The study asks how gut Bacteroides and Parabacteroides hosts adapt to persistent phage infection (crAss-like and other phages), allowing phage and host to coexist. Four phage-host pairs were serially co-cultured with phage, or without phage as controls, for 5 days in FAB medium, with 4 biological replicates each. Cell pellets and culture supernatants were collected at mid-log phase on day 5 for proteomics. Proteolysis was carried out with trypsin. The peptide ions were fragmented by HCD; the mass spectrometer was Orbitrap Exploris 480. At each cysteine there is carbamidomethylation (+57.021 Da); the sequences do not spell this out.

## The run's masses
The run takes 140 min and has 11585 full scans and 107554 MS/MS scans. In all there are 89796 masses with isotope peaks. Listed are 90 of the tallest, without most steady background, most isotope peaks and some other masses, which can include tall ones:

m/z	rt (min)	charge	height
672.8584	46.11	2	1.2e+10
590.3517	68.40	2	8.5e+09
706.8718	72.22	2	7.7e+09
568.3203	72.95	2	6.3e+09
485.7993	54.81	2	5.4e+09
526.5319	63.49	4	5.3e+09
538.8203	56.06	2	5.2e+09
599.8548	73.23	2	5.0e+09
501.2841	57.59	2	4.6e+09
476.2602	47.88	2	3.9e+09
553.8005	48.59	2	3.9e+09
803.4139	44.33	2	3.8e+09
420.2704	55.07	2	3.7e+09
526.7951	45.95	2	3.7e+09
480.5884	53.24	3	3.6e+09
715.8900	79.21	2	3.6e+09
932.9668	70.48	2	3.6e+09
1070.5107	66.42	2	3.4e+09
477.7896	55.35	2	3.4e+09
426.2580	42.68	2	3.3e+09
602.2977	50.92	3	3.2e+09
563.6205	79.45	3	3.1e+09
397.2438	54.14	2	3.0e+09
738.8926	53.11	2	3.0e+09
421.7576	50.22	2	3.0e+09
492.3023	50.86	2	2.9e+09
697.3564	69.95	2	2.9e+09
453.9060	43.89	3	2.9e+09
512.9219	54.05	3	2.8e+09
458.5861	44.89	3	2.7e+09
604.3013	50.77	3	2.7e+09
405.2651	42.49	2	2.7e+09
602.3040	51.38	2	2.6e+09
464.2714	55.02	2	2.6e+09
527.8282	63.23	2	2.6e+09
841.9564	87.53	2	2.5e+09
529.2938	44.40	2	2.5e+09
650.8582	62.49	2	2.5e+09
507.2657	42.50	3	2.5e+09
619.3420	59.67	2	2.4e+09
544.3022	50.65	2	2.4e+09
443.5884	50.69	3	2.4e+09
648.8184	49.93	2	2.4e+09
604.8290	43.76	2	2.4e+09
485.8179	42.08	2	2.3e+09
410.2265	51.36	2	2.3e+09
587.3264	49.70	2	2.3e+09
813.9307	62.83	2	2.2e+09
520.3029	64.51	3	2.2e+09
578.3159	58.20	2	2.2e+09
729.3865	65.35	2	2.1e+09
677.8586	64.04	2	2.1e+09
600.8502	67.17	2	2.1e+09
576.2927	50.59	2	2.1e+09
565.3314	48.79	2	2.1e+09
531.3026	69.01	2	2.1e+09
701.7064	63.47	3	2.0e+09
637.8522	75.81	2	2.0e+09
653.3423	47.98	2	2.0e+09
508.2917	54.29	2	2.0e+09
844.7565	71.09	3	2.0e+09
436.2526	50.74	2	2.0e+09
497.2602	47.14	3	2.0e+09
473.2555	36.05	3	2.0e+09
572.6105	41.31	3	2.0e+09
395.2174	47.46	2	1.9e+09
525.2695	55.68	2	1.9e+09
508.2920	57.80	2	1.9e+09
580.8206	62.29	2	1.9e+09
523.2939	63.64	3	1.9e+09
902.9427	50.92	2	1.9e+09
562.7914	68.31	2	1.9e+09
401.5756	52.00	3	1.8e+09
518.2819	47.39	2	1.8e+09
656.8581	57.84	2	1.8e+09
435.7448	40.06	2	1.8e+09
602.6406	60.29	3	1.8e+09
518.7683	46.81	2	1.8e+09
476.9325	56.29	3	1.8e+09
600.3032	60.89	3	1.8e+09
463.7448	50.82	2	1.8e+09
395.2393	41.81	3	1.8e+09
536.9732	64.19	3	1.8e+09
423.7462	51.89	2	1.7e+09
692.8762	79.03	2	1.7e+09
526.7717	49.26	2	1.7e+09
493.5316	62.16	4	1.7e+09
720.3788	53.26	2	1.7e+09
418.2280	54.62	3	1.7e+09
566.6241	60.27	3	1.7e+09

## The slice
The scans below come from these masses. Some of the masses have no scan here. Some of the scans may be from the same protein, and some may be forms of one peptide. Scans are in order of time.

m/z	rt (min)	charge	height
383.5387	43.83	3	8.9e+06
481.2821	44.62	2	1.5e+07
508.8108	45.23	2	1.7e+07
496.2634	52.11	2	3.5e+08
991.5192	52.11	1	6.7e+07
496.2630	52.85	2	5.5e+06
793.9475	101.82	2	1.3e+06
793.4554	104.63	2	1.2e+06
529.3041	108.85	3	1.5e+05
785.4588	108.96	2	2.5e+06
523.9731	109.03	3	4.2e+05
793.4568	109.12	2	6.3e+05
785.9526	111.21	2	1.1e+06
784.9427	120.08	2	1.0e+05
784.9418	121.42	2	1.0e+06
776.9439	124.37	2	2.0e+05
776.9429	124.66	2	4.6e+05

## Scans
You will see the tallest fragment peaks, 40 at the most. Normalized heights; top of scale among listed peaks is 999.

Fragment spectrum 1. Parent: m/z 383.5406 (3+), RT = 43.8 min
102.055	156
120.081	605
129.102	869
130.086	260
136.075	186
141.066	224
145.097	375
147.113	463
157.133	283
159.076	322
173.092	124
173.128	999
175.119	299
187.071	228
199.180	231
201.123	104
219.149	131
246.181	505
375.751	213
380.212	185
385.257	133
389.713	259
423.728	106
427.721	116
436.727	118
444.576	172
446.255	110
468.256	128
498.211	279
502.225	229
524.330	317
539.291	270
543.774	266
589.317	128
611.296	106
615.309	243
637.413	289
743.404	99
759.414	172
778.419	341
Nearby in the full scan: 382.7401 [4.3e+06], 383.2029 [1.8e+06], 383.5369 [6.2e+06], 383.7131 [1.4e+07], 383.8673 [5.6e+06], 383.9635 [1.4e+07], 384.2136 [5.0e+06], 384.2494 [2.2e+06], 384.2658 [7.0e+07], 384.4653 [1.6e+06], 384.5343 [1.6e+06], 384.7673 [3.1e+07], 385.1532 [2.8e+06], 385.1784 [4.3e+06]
Call: GEALN(deam)NFVKR, 30%; else GEALNN(deam)FVKR, 20%
The site of the modification is ambiguous.
From: Chaperone protein HtpG (DWX27_05460, A0AAQ0LRB9, Bacteroides intestinalis), if the peptide is right
Assignments (first sequence): 175.119 (y1), 778.419 (y6), 389.713 (y6^2), 446.255 (y7^2), 187.071 (b2), 385.257 (y3-17), 159.076 (a2), 102.055 (Imm-E), 120.081 (Imm-F)

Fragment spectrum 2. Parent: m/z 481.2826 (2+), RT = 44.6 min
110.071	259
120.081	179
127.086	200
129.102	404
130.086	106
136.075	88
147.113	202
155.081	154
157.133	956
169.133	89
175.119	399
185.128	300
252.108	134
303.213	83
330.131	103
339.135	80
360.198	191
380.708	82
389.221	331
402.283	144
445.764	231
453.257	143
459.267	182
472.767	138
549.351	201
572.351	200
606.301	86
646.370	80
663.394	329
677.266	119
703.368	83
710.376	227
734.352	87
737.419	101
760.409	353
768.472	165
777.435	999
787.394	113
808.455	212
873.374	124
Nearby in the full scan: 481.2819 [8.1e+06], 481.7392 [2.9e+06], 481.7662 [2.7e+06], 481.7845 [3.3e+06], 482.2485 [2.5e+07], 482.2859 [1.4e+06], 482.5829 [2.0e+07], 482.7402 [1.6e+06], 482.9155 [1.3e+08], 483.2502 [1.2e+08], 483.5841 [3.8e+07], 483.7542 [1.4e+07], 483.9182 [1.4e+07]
Call: ALNNFVKR, 99%
From: Chaperone protein HtpG (DWX27_05460, A0AAQ0LRB9, Bacteroides intestinalis)
Assignments: 175.119 (y1), 303.213 (y2), 402.283 (y3), 549.351 (y4), 663.394 (y5), 777.435 (y6), 389.221 (y6^2), 445.764 (y7^2), 185.128 (b2), 646.370 (y5-17), 760.409 (y6-17), 380.708 (y6-17^2), 157.133 (a2), 472.767 (parent-17^2), 120.081 (Imm-F)

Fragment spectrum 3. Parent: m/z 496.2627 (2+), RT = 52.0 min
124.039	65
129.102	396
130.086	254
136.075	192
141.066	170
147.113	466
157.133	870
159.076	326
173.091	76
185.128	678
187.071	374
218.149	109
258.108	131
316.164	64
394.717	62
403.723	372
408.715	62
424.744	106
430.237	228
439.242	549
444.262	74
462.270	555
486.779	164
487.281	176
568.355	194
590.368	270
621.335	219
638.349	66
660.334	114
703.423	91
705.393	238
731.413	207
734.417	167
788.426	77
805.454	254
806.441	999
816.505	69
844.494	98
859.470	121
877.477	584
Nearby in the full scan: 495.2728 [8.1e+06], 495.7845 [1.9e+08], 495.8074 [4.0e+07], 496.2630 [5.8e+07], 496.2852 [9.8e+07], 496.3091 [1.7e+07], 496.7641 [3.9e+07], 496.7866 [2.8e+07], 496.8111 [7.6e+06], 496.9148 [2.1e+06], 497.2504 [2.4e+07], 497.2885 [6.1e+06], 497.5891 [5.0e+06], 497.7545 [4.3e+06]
Call: GEALNNFVK, 99%
From: Chaperone protein HtpG (DWX27_05460, A0AAQ0LRB9, Bacteroides intestinalis)
Assignments: 147.113 (y1), 621.335 (y5), 734.417 (y6), 805.454 (y7), 187.071 (b2), 258.108 (b3), 129.102 (y1-18), 130.086 (y1-17), 788.426 (y7-17), 394.717 (y7-17^2), 159.076 (a2)

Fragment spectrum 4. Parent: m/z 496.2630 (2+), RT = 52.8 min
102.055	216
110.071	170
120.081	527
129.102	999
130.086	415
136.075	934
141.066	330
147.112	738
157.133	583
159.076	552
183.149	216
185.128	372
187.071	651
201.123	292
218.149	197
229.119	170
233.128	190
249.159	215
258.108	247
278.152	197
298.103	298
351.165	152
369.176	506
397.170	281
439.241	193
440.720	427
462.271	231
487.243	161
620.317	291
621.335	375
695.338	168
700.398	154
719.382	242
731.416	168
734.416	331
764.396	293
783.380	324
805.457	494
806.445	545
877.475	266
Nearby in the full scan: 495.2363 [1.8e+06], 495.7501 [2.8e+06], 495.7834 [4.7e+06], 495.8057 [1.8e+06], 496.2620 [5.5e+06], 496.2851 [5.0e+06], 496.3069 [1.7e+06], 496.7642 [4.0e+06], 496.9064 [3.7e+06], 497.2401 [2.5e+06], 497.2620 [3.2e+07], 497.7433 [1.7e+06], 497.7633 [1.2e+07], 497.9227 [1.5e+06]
Same precursor as scan 3. Shared peaks include that scan's b2, b3, y1, y5, y6 and y7.
Call: GEALNNFVK, 99%
From: Chaperone protein HtpG (DWX27_05460, A0AAQ0LRB9, Bacteroides intestinalis)
Assignments: 147.112 (y1), 621.335 (y5), 734.416 (y6), 805.457 (y7), 187.071 (b2), 258.108 (b3), 129.102 (y1-18), 130.086 (y1-17), 159.076 (a2), 102.055 (Imm-E), 120.081 (Imm-F)

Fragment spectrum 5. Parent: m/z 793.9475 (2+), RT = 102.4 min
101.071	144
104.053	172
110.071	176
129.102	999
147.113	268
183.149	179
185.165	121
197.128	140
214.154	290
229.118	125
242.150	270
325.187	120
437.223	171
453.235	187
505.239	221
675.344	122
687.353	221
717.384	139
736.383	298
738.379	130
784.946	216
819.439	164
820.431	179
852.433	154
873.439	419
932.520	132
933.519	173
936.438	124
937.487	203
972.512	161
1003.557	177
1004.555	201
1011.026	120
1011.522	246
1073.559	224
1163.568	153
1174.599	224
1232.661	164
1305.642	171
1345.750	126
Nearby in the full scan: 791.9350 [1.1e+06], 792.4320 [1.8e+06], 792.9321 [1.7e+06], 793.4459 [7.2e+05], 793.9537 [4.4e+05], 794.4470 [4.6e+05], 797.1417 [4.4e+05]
Call: QLIDLALLQN(deam)GM(ox)LK, 65%
From: Chaperone protein HtpG (DWX27_05460, A0AAQ0LRB9, Bacteroides intestinalis), if the peptide is right
Assignments: 147.113 (y1), 820.431 (y7), 933.519 (y8), 1004.555 (y9), 1232.661 (y11), 1345.750 (y12), 242.150 (b2), 129.102 (y1-18), 453.235 (b4-17), 101.071 (a1), 214.154 (a2), 784.946 (parent-18^2), 104.053 (Imm-M)

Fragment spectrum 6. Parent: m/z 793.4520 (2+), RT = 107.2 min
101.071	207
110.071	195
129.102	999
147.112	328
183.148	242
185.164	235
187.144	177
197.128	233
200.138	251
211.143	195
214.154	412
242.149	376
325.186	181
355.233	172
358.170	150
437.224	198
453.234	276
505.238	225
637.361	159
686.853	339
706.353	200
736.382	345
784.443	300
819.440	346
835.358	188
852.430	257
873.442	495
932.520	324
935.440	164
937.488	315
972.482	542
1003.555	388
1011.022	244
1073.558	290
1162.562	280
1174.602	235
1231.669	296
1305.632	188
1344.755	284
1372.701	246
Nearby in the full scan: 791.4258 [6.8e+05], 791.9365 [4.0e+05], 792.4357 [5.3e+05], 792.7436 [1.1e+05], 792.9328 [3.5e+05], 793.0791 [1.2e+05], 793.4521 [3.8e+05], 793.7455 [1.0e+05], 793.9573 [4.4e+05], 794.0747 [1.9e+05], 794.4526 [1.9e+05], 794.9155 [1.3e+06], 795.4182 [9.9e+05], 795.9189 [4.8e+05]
Call: QLIDLALLQNGM(ox)LK, 99%
From: Chaperone protein HtpG (DWX27_05460, A0AAQ0LRB9, Bacteroides intestinalis)
Assignments: 147.112 (y1), 706.353 (y6), 819.440 (y7), 932.520 (y8), 1003.555 (y9), 1231.669 (y11), 1344.755 (y12), 242.149 (b2), 355.233 (b3), 129.102 (y1-18), 453.234 (b4-17), 101.071 (a1), 214.154 (a2), 784.443 (parent-18^2)

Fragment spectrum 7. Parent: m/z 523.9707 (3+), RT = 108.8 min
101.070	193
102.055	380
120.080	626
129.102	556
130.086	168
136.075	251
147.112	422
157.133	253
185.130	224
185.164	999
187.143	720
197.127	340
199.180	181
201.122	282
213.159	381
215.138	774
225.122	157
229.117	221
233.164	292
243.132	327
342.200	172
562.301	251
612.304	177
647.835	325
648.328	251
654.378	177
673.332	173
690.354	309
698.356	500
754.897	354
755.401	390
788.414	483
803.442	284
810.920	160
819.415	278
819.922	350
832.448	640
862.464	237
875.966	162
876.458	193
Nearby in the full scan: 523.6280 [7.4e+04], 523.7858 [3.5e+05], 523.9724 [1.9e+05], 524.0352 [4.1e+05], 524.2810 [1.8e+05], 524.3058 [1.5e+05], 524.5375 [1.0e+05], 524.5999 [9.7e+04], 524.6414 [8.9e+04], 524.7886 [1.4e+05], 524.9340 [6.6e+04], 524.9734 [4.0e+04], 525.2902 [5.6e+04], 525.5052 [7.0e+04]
Relative to scan 6, this peptide measures about 16.00 Da lighter. Shared peaks include that scan's y1. Moved by the same mass: scan 6's y6 to 690.354, y7 to 803.442.
Call: QLIDLALLQNGMLK, 90%
From: Chaperone protein HtpG (DWX27_05460, A0AAQ0LRB9, Bacteroides intestinalis)
Assignments: 147.112 (y1), 562.301 (y5), 690.354 (y6), 803.442 (y7), 654.378 (b6), 129.102 (y1-18), 130.086 (y1-17), 673.332 (y6-17), 225.122 (b2-17), 101.070 (a1)

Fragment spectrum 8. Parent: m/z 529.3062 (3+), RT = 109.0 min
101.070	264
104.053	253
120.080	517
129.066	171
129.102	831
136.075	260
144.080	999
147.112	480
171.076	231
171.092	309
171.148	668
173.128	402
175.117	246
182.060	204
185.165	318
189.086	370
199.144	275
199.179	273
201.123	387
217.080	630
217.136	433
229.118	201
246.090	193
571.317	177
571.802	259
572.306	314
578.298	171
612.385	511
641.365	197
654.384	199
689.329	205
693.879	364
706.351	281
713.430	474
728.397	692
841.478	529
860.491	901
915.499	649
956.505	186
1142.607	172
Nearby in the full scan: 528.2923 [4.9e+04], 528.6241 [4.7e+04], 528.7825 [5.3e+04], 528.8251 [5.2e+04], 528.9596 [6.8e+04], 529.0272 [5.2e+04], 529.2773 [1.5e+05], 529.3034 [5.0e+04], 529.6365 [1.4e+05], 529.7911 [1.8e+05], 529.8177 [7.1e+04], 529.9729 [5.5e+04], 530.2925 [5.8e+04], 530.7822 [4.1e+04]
Compared with scan 7, this peptide measures about 16.01 Da heavier. Shared peaks include scan 7's b6 and y1. Moved by the same mass: scan 7's y5 to 578.298, y6 to 706.351.
Call: QLIDLALLQNGM(ox)LK, 90%
From: Chaperone protein HtpG (DWX27_05460, A0AAQ0LRB9, Bacteroides intestinalis)
Assignments: 147.112 (y1), 578.298 (y5), 706.351 (y6), 654.384 (b6), 129.102 (y1-18), 689.329 (y6-17), 915.499 (y8-17), 101.070 (a1), 104.053 (Imm-M)
Apparently also in the isolation window: TDLSSFFLK, charge 2, m/z 529.28; its peaks: 217.080 (b2), 641.365 (y5), 728.397 (y6), 841.478 (y7), 956.505 (y8)

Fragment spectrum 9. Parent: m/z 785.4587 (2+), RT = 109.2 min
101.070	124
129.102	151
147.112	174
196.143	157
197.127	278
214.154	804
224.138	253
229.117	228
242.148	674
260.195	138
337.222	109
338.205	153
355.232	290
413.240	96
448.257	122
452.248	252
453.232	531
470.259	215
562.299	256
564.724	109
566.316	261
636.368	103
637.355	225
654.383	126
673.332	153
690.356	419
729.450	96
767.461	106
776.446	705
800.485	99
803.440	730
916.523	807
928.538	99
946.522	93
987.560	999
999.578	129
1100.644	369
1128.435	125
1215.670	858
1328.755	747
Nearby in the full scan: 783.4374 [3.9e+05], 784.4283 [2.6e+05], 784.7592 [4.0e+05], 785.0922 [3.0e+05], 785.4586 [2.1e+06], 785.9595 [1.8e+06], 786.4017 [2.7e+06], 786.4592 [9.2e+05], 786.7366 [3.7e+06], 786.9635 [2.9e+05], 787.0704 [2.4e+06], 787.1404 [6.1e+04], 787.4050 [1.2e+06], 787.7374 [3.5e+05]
The same neutral mass as scan 7, at another charge and at about the same time. The peaks in common include scan 7's b6, y1, y5, y6 and y7.
Call: QLIDLALLQNGMLK, 99%
From: Chaperone protein HtpG (DWX27_05460, A0AAQ0LRB9, Bacteroides intestinalis)
Assignments: 147.112 (y1), 260.195 (y2), 448.257 (y4), 562.299 (y5), 690.356 (y6), 803.440 (y7), 916.523 (y8), 987.560 (y9), 1100.644 (y10), 1215.670 (y11), 1328.755 (y12), 242.148 (b2), 355.232 (b3), 470.259 (b4), 654.383 (b6), 767.461 (b7), 129.102 (y1-18), 673.332 (y6-17), 224.138 (b2-18), 337.222 (b3-18), 338.205 (b3-17), 452.248 (b4-18), 453.232 (b4-17), 566.316 (b5-17), 636.368 (b6-18), 637.355 (b6-17), 101.070 (a1), 214.154 (a2), 776.446 (parent-18^2), 229.117 (int ID), 413.240 (int IDLA)

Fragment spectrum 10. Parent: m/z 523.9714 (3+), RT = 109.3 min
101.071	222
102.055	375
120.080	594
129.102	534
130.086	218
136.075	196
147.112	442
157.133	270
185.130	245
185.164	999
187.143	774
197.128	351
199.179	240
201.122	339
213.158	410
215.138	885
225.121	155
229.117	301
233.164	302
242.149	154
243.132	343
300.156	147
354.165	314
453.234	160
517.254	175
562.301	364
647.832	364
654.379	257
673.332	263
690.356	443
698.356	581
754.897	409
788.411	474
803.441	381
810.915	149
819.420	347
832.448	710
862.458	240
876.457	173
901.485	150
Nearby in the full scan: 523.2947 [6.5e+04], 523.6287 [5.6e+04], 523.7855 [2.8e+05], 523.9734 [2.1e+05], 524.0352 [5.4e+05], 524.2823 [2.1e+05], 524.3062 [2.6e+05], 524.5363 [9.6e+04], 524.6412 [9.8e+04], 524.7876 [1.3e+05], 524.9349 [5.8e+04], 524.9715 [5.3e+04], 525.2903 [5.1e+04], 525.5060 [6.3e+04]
The same precursor as scan 7 and at about the same time. The peaks in common include that scan's b6, y1, y5, y6 and y7.
Call: QLIDLALLQNGMLK, 90%
From: Chaperone protein HtpG (DWX27_05460, A0AAQ0LRB9, Bacteroides intestinalis)
Assignments: 147.112 (y1), 562.301 (y5), 690.356 (y6), 803.441 (y7), 242.149 (b2), 654.379 (b6), 129.102 (y1-18), 130.086 (y1-17), 673.332 (y6-17), 225.121 (b2-17), 453.234 (b4-17), 101.071 (a1), 300.156 (int DLA)

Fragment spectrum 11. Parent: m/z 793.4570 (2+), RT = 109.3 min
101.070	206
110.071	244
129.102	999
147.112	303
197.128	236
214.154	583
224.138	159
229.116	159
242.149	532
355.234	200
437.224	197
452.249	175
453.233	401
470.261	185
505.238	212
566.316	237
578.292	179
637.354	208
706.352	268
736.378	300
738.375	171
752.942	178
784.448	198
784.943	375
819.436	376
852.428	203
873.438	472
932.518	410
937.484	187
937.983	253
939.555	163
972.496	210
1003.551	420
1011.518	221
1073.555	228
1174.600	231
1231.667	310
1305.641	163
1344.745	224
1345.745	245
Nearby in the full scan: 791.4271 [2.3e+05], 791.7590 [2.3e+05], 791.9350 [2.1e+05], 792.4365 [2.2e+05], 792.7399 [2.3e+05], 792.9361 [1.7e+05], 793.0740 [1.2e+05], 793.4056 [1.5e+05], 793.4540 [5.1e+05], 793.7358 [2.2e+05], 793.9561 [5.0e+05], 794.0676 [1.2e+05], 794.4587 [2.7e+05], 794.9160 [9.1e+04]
The same neutral mass as scan 8, at another charge and at about the same time. The peaks in common include that scan's y1, y5 and y6.
Call: QLIDLALLQNGM(ox)LK, 90%
From: Chaperone protein HtpG (DWX27_05460, A0AAQ0LRB9, Bacteroides intestinalis)
Assignments: 147.112 (y1), 578.292 (y5), 706.352 (y6), 819.436 (y7), 932.518 (y8), 1003.551 (y9), 1231.667 (y11), 1344.745 (y12), 242.149 (b2), 355.234 (b3), 470.261 (b4), 129.102 (y1-18), 939.555 (y9-64), 224.138 (b2-18), 452.249 (b4-18), 453.233 (b4-17), 566.316 (b5-17), 637.354 (b6-17), 101.070 (a1), 214.154 (a2), 784.448 (parent-18^2), 784.943 (parent-17^2), 229.116 (int ID), 1345.745 (y12 13C)

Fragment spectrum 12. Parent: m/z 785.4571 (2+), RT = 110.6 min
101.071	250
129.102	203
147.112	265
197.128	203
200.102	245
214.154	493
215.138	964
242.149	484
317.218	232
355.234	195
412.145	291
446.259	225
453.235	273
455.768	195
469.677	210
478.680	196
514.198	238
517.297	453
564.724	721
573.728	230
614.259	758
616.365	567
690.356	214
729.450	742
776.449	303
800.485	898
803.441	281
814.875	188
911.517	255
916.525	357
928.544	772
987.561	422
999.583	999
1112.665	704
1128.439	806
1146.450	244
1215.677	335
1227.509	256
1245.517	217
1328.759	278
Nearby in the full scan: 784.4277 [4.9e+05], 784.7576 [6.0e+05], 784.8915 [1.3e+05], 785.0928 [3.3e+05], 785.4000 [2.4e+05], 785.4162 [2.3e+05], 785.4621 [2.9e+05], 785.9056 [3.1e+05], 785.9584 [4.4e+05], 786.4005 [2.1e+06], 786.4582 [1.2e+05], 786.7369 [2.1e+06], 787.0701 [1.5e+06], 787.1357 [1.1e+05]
Same precursor as scan 9. Recurring here: scan 9's b3, y1, y6, y7, y8, y9, y11 and y12.
Call: QLIDLALLQNGMLK, 98%
From: Chaperone protein HtpG (DWX27_05460, A0AAQ0LRB9, Bacteroides intestinalis)
Assignments: 147.112 (y1), 690.356 (y6), 803.441 (y7), 916.525 (y8), 987.561 (y9), 1215.677 (y11), 1328.759 (y12), 242.149 (b2), 355.234 (b3), 129.102 (y1-18), 453.235 (b4-17), 101.071 (a1), 214.154 (a2), 776.449 (parent-18^2)

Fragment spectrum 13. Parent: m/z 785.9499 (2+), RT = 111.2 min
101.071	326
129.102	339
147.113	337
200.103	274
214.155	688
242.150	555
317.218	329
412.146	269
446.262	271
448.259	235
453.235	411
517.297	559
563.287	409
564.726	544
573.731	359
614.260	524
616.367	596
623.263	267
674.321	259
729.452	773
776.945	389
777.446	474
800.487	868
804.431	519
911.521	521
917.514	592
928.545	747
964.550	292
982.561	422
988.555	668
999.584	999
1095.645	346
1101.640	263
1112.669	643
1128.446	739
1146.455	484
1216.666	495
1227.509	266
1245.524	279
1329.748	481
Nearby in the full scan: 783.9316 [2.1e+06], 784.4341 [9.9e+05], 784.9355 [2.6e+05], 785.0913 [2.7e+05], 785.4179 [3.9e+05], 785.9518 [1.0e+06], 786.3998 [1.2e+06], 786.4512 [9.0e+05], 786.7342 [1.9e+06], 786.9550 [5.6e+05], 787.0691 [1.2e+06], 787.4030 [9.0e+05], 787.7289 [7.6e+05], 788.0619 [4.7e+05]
Against scan 9, this peptide measures about 0.98 Da heavier. Shared peaks include scan 9's b2, y1 and y4. Moved by the same mass: that scan's y5 to 563.287, y7 to 804.431, y8 to 917.514, y9 to 988.555, y10 to 1101.640.
Call: QLIDLALLQN(deam)GMLK, 98%
From: Chaperone protein HtpG (DWX27_05460, A0AAQ0LRB9, Bacteroides intestinalis)
Assignments: 147.113 (y1), 448.259 (y4), 563.287 (y5), 804.431 (y7), 917.514 (y8), 988.555 (y9), 1101.640 (y10), 1216.666 (y11), 1329.748 (y12), 242.150 (b2), 129.102 (y1-18), 674.321 (y6-17), 453.235 (b4-17), 101.071 (a1), 214.155 (a2), 776.945 (parent-18^2), 777.446 (parent-18^2 13C)

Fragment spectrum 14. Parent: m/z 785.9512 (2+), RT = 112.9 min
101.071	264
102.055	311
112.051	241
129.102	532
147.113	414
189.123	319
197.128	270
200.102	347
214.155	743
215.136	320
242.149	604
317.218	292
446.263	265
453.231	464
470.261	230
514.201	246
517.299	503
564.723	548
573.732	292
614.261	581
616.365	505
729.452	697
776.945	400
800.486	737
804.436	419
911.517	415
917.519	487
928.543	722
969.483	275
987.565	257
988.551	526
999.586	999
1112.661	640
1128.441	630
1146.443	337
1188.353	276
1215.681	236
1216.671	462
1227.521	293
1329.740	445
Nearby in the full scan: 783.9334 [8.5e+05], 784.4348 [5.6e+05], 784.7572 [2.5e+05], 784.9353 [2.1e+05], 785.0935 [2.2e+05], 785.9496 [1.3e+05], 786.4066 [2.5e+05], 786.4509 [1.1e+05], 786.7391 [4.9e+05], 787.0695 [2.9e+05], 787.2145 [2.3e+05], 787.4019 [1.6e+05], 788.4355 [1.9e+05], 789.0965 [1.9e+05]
The same precursor as scan 13, but 2 min later. The peaks in common include scan 13's b2, y1, y7, y8, y9, y11 and y12.
Call: QLIDLALLQN(deam)GMLK, 80%; else QLIDLALLQ(deam)NGMLK, 5%
The site of the modification is ambiguous.
From: Chaperone protein HtpG (DWX27_05460, A0AAQ0LRB9, Bacteroides intestinalis)
Assignments (first sequence): 147.113 (y1), 804.436 (y7), 917.519 (y8), 988.551 (y9), 1216.671 (y11), 1329.740 (y12), 242.149 (b2), 470.261 (b4), 129.102 (y1-18), 453.231 (b4-17), 101.071 (a1), 214.155 (a2), 776.945 (parent-18^2)

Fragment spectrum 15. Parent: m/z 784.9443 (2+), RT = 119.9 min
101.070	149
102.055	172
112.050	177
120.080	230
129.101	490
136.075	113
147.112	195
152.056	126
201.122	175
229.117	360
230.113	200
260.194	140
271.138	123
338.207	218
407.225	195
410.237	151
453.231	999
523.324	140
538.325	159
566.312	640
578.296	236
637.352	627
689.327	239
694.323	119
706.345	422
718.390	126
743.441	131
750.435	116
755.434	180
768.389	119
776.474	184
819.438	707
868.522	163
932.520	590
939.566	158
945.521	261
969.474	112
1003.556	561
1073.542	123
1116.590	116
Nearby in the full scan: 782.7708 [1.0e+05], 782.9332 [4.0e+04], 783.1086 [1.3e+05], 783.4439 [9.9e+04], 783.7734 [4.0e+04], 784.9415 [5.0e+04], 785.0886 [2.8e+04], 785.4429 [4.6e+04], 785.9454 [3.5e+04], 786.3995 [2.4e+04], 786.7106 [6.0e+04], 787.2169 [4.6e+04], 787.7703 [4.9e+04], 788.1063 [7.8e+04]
Relative to scan 6, this peptide measures about 17.02 Da lighter. Shared peaks include that scan's y1, y6, y7, y8 and y9.
Call: (pyro)-QLIDLALLQNGM(ox)LK, 90%
From: Chaperone protein HtpG (DWX27_05460, A0AAQ0LRB9, Bacteroides intestinalis)
Assignments: 147.112 (y1), 260.194 (y2), 407.225 (y3), 578.296 (y5), 706.345 (y6), 819.438 (y7), 932.520 (y8), 1003.556 (y9), 338.207 (b3), 453.231 (b4), 566.312 (b5), 637.352 (b6), 750.435 (b7), 129.101 (y1-18), 689.327 (y6-17), 755.434 (y7-64), 868.522 (y8-64), 201.122 (int ID-28), 229.117 (int ID), 101.070 (Imm-Q)

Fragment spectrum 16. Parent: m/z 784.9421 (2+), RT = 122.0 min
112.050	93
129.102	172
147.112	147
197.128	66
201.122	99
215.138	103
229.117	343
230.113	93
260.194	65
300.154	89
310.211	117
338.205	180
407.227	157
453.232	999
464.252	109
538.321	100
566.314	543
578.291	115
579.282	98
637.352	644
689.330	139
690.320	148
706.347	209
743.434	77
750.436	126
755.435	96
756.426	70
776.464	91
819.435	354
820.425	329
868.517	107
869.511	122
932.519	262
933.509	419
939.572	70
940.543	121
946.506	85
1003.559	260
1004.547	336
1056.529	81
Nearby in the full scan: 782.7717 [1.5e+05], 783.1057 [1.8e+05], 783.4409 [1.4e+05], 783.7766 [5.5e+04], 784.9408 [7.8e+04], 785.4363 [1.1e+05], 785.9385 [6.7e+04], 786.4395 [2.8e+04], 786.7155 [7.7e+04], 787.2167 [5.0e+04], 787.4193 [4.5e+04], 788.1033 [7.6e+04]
Same precursor as scan 15, but 2 min later. Recurring here: scan 15's y1, y2, y3, y5, y6, y7, y8 and y9.
Call: (pyro)-QLIDLALLQNGM(ox)LK, 99%
From: Chaperone protein HtpG (DWX27_05460, A0AAQ0LRB9, Bacteroides intestinalis)
Assignments: 147.112 (y1), 260.194 (y2), 407.227 (y3), 464.252 (y4), 578.291 (y5), 706.347 (y6), 819.435 (y7), 932.519 (y8), 1003.559 (y9), 338.205 (b3), 453.232 (b4), 566.314 (b5), 637.352 (b6), 750.436 (b7), 129.102 (y1-18), 689.330 (y6-17), 755.435 (y7-64), 868.517 (y8-64), 197.128 (a2), 310.211 (a3), 538.321 (a5), 201.122 (int ID-28), 229.117 (int ID), 300.154 (int DLA)

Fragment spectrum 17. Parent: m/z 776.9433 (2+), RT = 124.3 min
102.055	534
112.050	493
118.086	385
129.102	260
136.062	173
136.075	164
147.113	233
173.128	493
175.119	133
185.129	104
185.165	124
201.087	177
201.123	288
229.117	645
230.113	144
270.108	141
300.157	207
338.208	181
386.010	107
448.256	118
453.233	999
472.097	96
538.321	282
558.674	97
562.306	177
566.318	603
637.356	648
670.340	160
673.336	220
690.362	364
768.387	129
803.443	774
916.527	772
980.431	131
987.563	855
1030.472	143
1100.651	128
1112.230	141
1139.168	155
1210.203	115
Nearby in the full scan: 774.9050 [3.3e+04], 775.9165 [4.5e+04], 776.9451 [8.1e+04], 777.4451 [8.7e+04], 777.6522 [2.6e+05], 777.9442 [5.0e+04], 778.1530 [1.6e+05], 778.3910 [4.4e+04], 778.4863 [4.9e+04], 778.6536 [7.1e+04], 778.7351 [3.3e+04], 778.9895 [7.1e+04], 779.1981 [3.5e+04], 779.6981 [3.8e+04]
Against scan 16, the neutral mass is about 16.00 Da lighter. Shared peaks include that scan's b3, b4, b5, b6 and y1. Moved by the same mass: that scan's y4 to 448.256, y5 to 562.306, y6 to 690.362, y7 to 803.443, y8 to 916.527.
Call: (pyro)-QLIDLALLQNGMLK, 99%
From: Chaperone protein HtpG (DWX27_05460, A0AAQ0LRB9, Bacteroides intestinalis)
Assignments: 147.113 (y1), 448.256 (y4), 562.306 (y5), 690.362 (y6), 803.443 (y7), 916.527 (y8), 987.563 (y9), 1100.651 (y10), 338.208 (b3), 453.233 (b4), 566.318 (b5), 637.356 (b6), 129.102 (y1-18), 673.336 (y6-17), 538.321 (a5), 185.129 (int LA), 201.123 (int ID-28), 229.117 (int ID), 300.157 (int DLA)

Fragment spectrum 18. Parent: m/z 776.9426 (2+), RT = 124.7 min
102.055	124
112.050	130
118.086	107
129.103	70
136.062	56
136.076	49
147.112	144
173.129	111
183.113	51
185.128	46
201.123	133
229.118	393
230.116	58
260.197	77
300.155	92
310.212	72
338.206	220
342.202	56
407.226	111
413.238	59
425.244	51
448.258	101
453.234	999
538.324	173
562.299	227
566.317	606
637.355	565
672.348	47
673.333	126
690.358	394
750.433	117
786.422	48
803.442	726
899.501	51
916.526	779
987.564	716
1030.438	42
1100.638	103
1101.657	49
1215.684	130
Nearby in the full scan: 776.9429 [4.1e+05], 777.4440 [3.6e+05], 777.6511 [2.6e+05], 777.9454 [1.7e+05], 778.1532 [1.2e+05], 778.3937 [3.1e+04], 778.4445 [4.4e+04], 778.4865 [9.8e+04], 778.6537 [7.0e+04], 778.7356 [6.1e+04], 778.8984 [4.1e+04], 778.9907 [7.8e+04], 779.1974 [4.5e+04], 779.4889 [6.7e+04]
The same precursor as scan 17 and at about the same time. The peaks in common include that scan's y1, y4, y5, y6, y7, y8, y9 and y10.
Call: (pyro)-QLIDLALLQNGMLK, 99%
From: Chaperone protein HtpG (DWX27_05460, A0AAQ0LRB9, Bacteroides intestinalis)
Assignments: 147.112 (y1), 260.197 (y2), 448.258 (y4), 562.299 (y5), 690.358 (y6), 803.442 (y7), 916.526 (y8), 987.564 (y9), 1100.638 (y10), 1215.684 (y11), 338.206 (b3), 453.234 (b4), 566.317 (b5), 637.355 (b6), 750.433 (b7), 129.103 (y1-18), 673.333 (y6-17), 786.422 (y7-17), 899.501 (y8-17), 310.212 (a3), 538.324 (a5), 185.128 (int LA), 201.123 (int ID-28), 229.118 (int ID), 300.155 (int DLA), 342.202 (int LID), 413.238 (int IDLA)

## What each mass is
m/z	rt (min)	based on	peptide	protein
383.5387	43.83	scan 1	GEALN(deam)NFVKR (only a guess)	Chaperone protein HtpG (A0AAQ0LRB9), if the peptide is right
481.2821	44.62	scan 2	ALNNFVKR	Chaperone protein HtpG (A0AAQ0LRB9)
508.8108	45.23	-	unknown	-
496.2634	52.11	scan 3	GEALNNFVK	Chaperone protein HtpG (A0AAQ0LRB9)
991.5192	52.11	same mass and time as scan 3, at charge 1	GEALNNFVK	Chaperone protein HtpG (A0AAQ0LRB9)
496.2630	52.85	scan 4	GEALNNFVK	Chaperone protein HtpG (A0AAQ0LRB9)
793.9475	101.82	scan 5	QLIDLALLQN(deam)GM(ox)LK (uncertain)	Chaperone protein HtpG (A0AAQ0LRB9), if the peptide is right
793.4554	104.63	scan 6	QLIDLALLQNGM(ox)LK	Chaperone protein HtpG (A0AAQ0LRB9)
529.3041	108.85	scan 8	QLIDLALLQNGM(ox)LK	Chaperone protein HtpG (A0AAQ0LRB9)
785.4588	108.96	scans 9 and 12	QLIDLALLQNGMLK	Chaperone protein HtpG (A0AAQ0LRB9)
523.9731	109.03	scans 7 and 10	QLIDLALLQNGMLK	Chaperone protein HtpG (A0AAQ0LRB9)
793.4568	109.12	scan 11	QLIDLALLQNGM(ox)LK	Chaperone protein HtpG (A0AAQ0LRB9)
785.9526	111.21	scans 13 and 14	QLIDLALLQN(deam)GMLK	Chaperone protein HtpG (A0AAQ0LRB9)
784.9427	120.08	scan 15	(pyro)-QLIDLALLQNGM(ox)LK	Chaperone protein HtpG (A0AAQ0LRB9)
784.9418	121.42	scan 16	(pyro)-QLIDLALLQNGM(ox)LK	Chaperone protein HtpG (A0AAQ0LRB9)
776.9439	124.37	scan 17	(pyro)-QLIDLALLQNGMLK	Chaperone protein HtpG (A0AAQ0LRB9)
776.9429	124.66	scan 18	(pyro)-QLIDLALLQNGMLK	Chaperone protein HtpG (A0AAQ0LRB9)

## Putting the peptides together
- Scans 2, 3, 4, 6, 7, 8, 9, 10, 11, 12, 13, 14, 15, 16, 17 and 18: 3 peptides of Chaperone protein HtpG (DWX27_05460, A0AAQ0LRB9, Bacteroides intestinalis). These scans cover residues 653-676 of its 681 residues. Scans 1 and 5 may belong here too.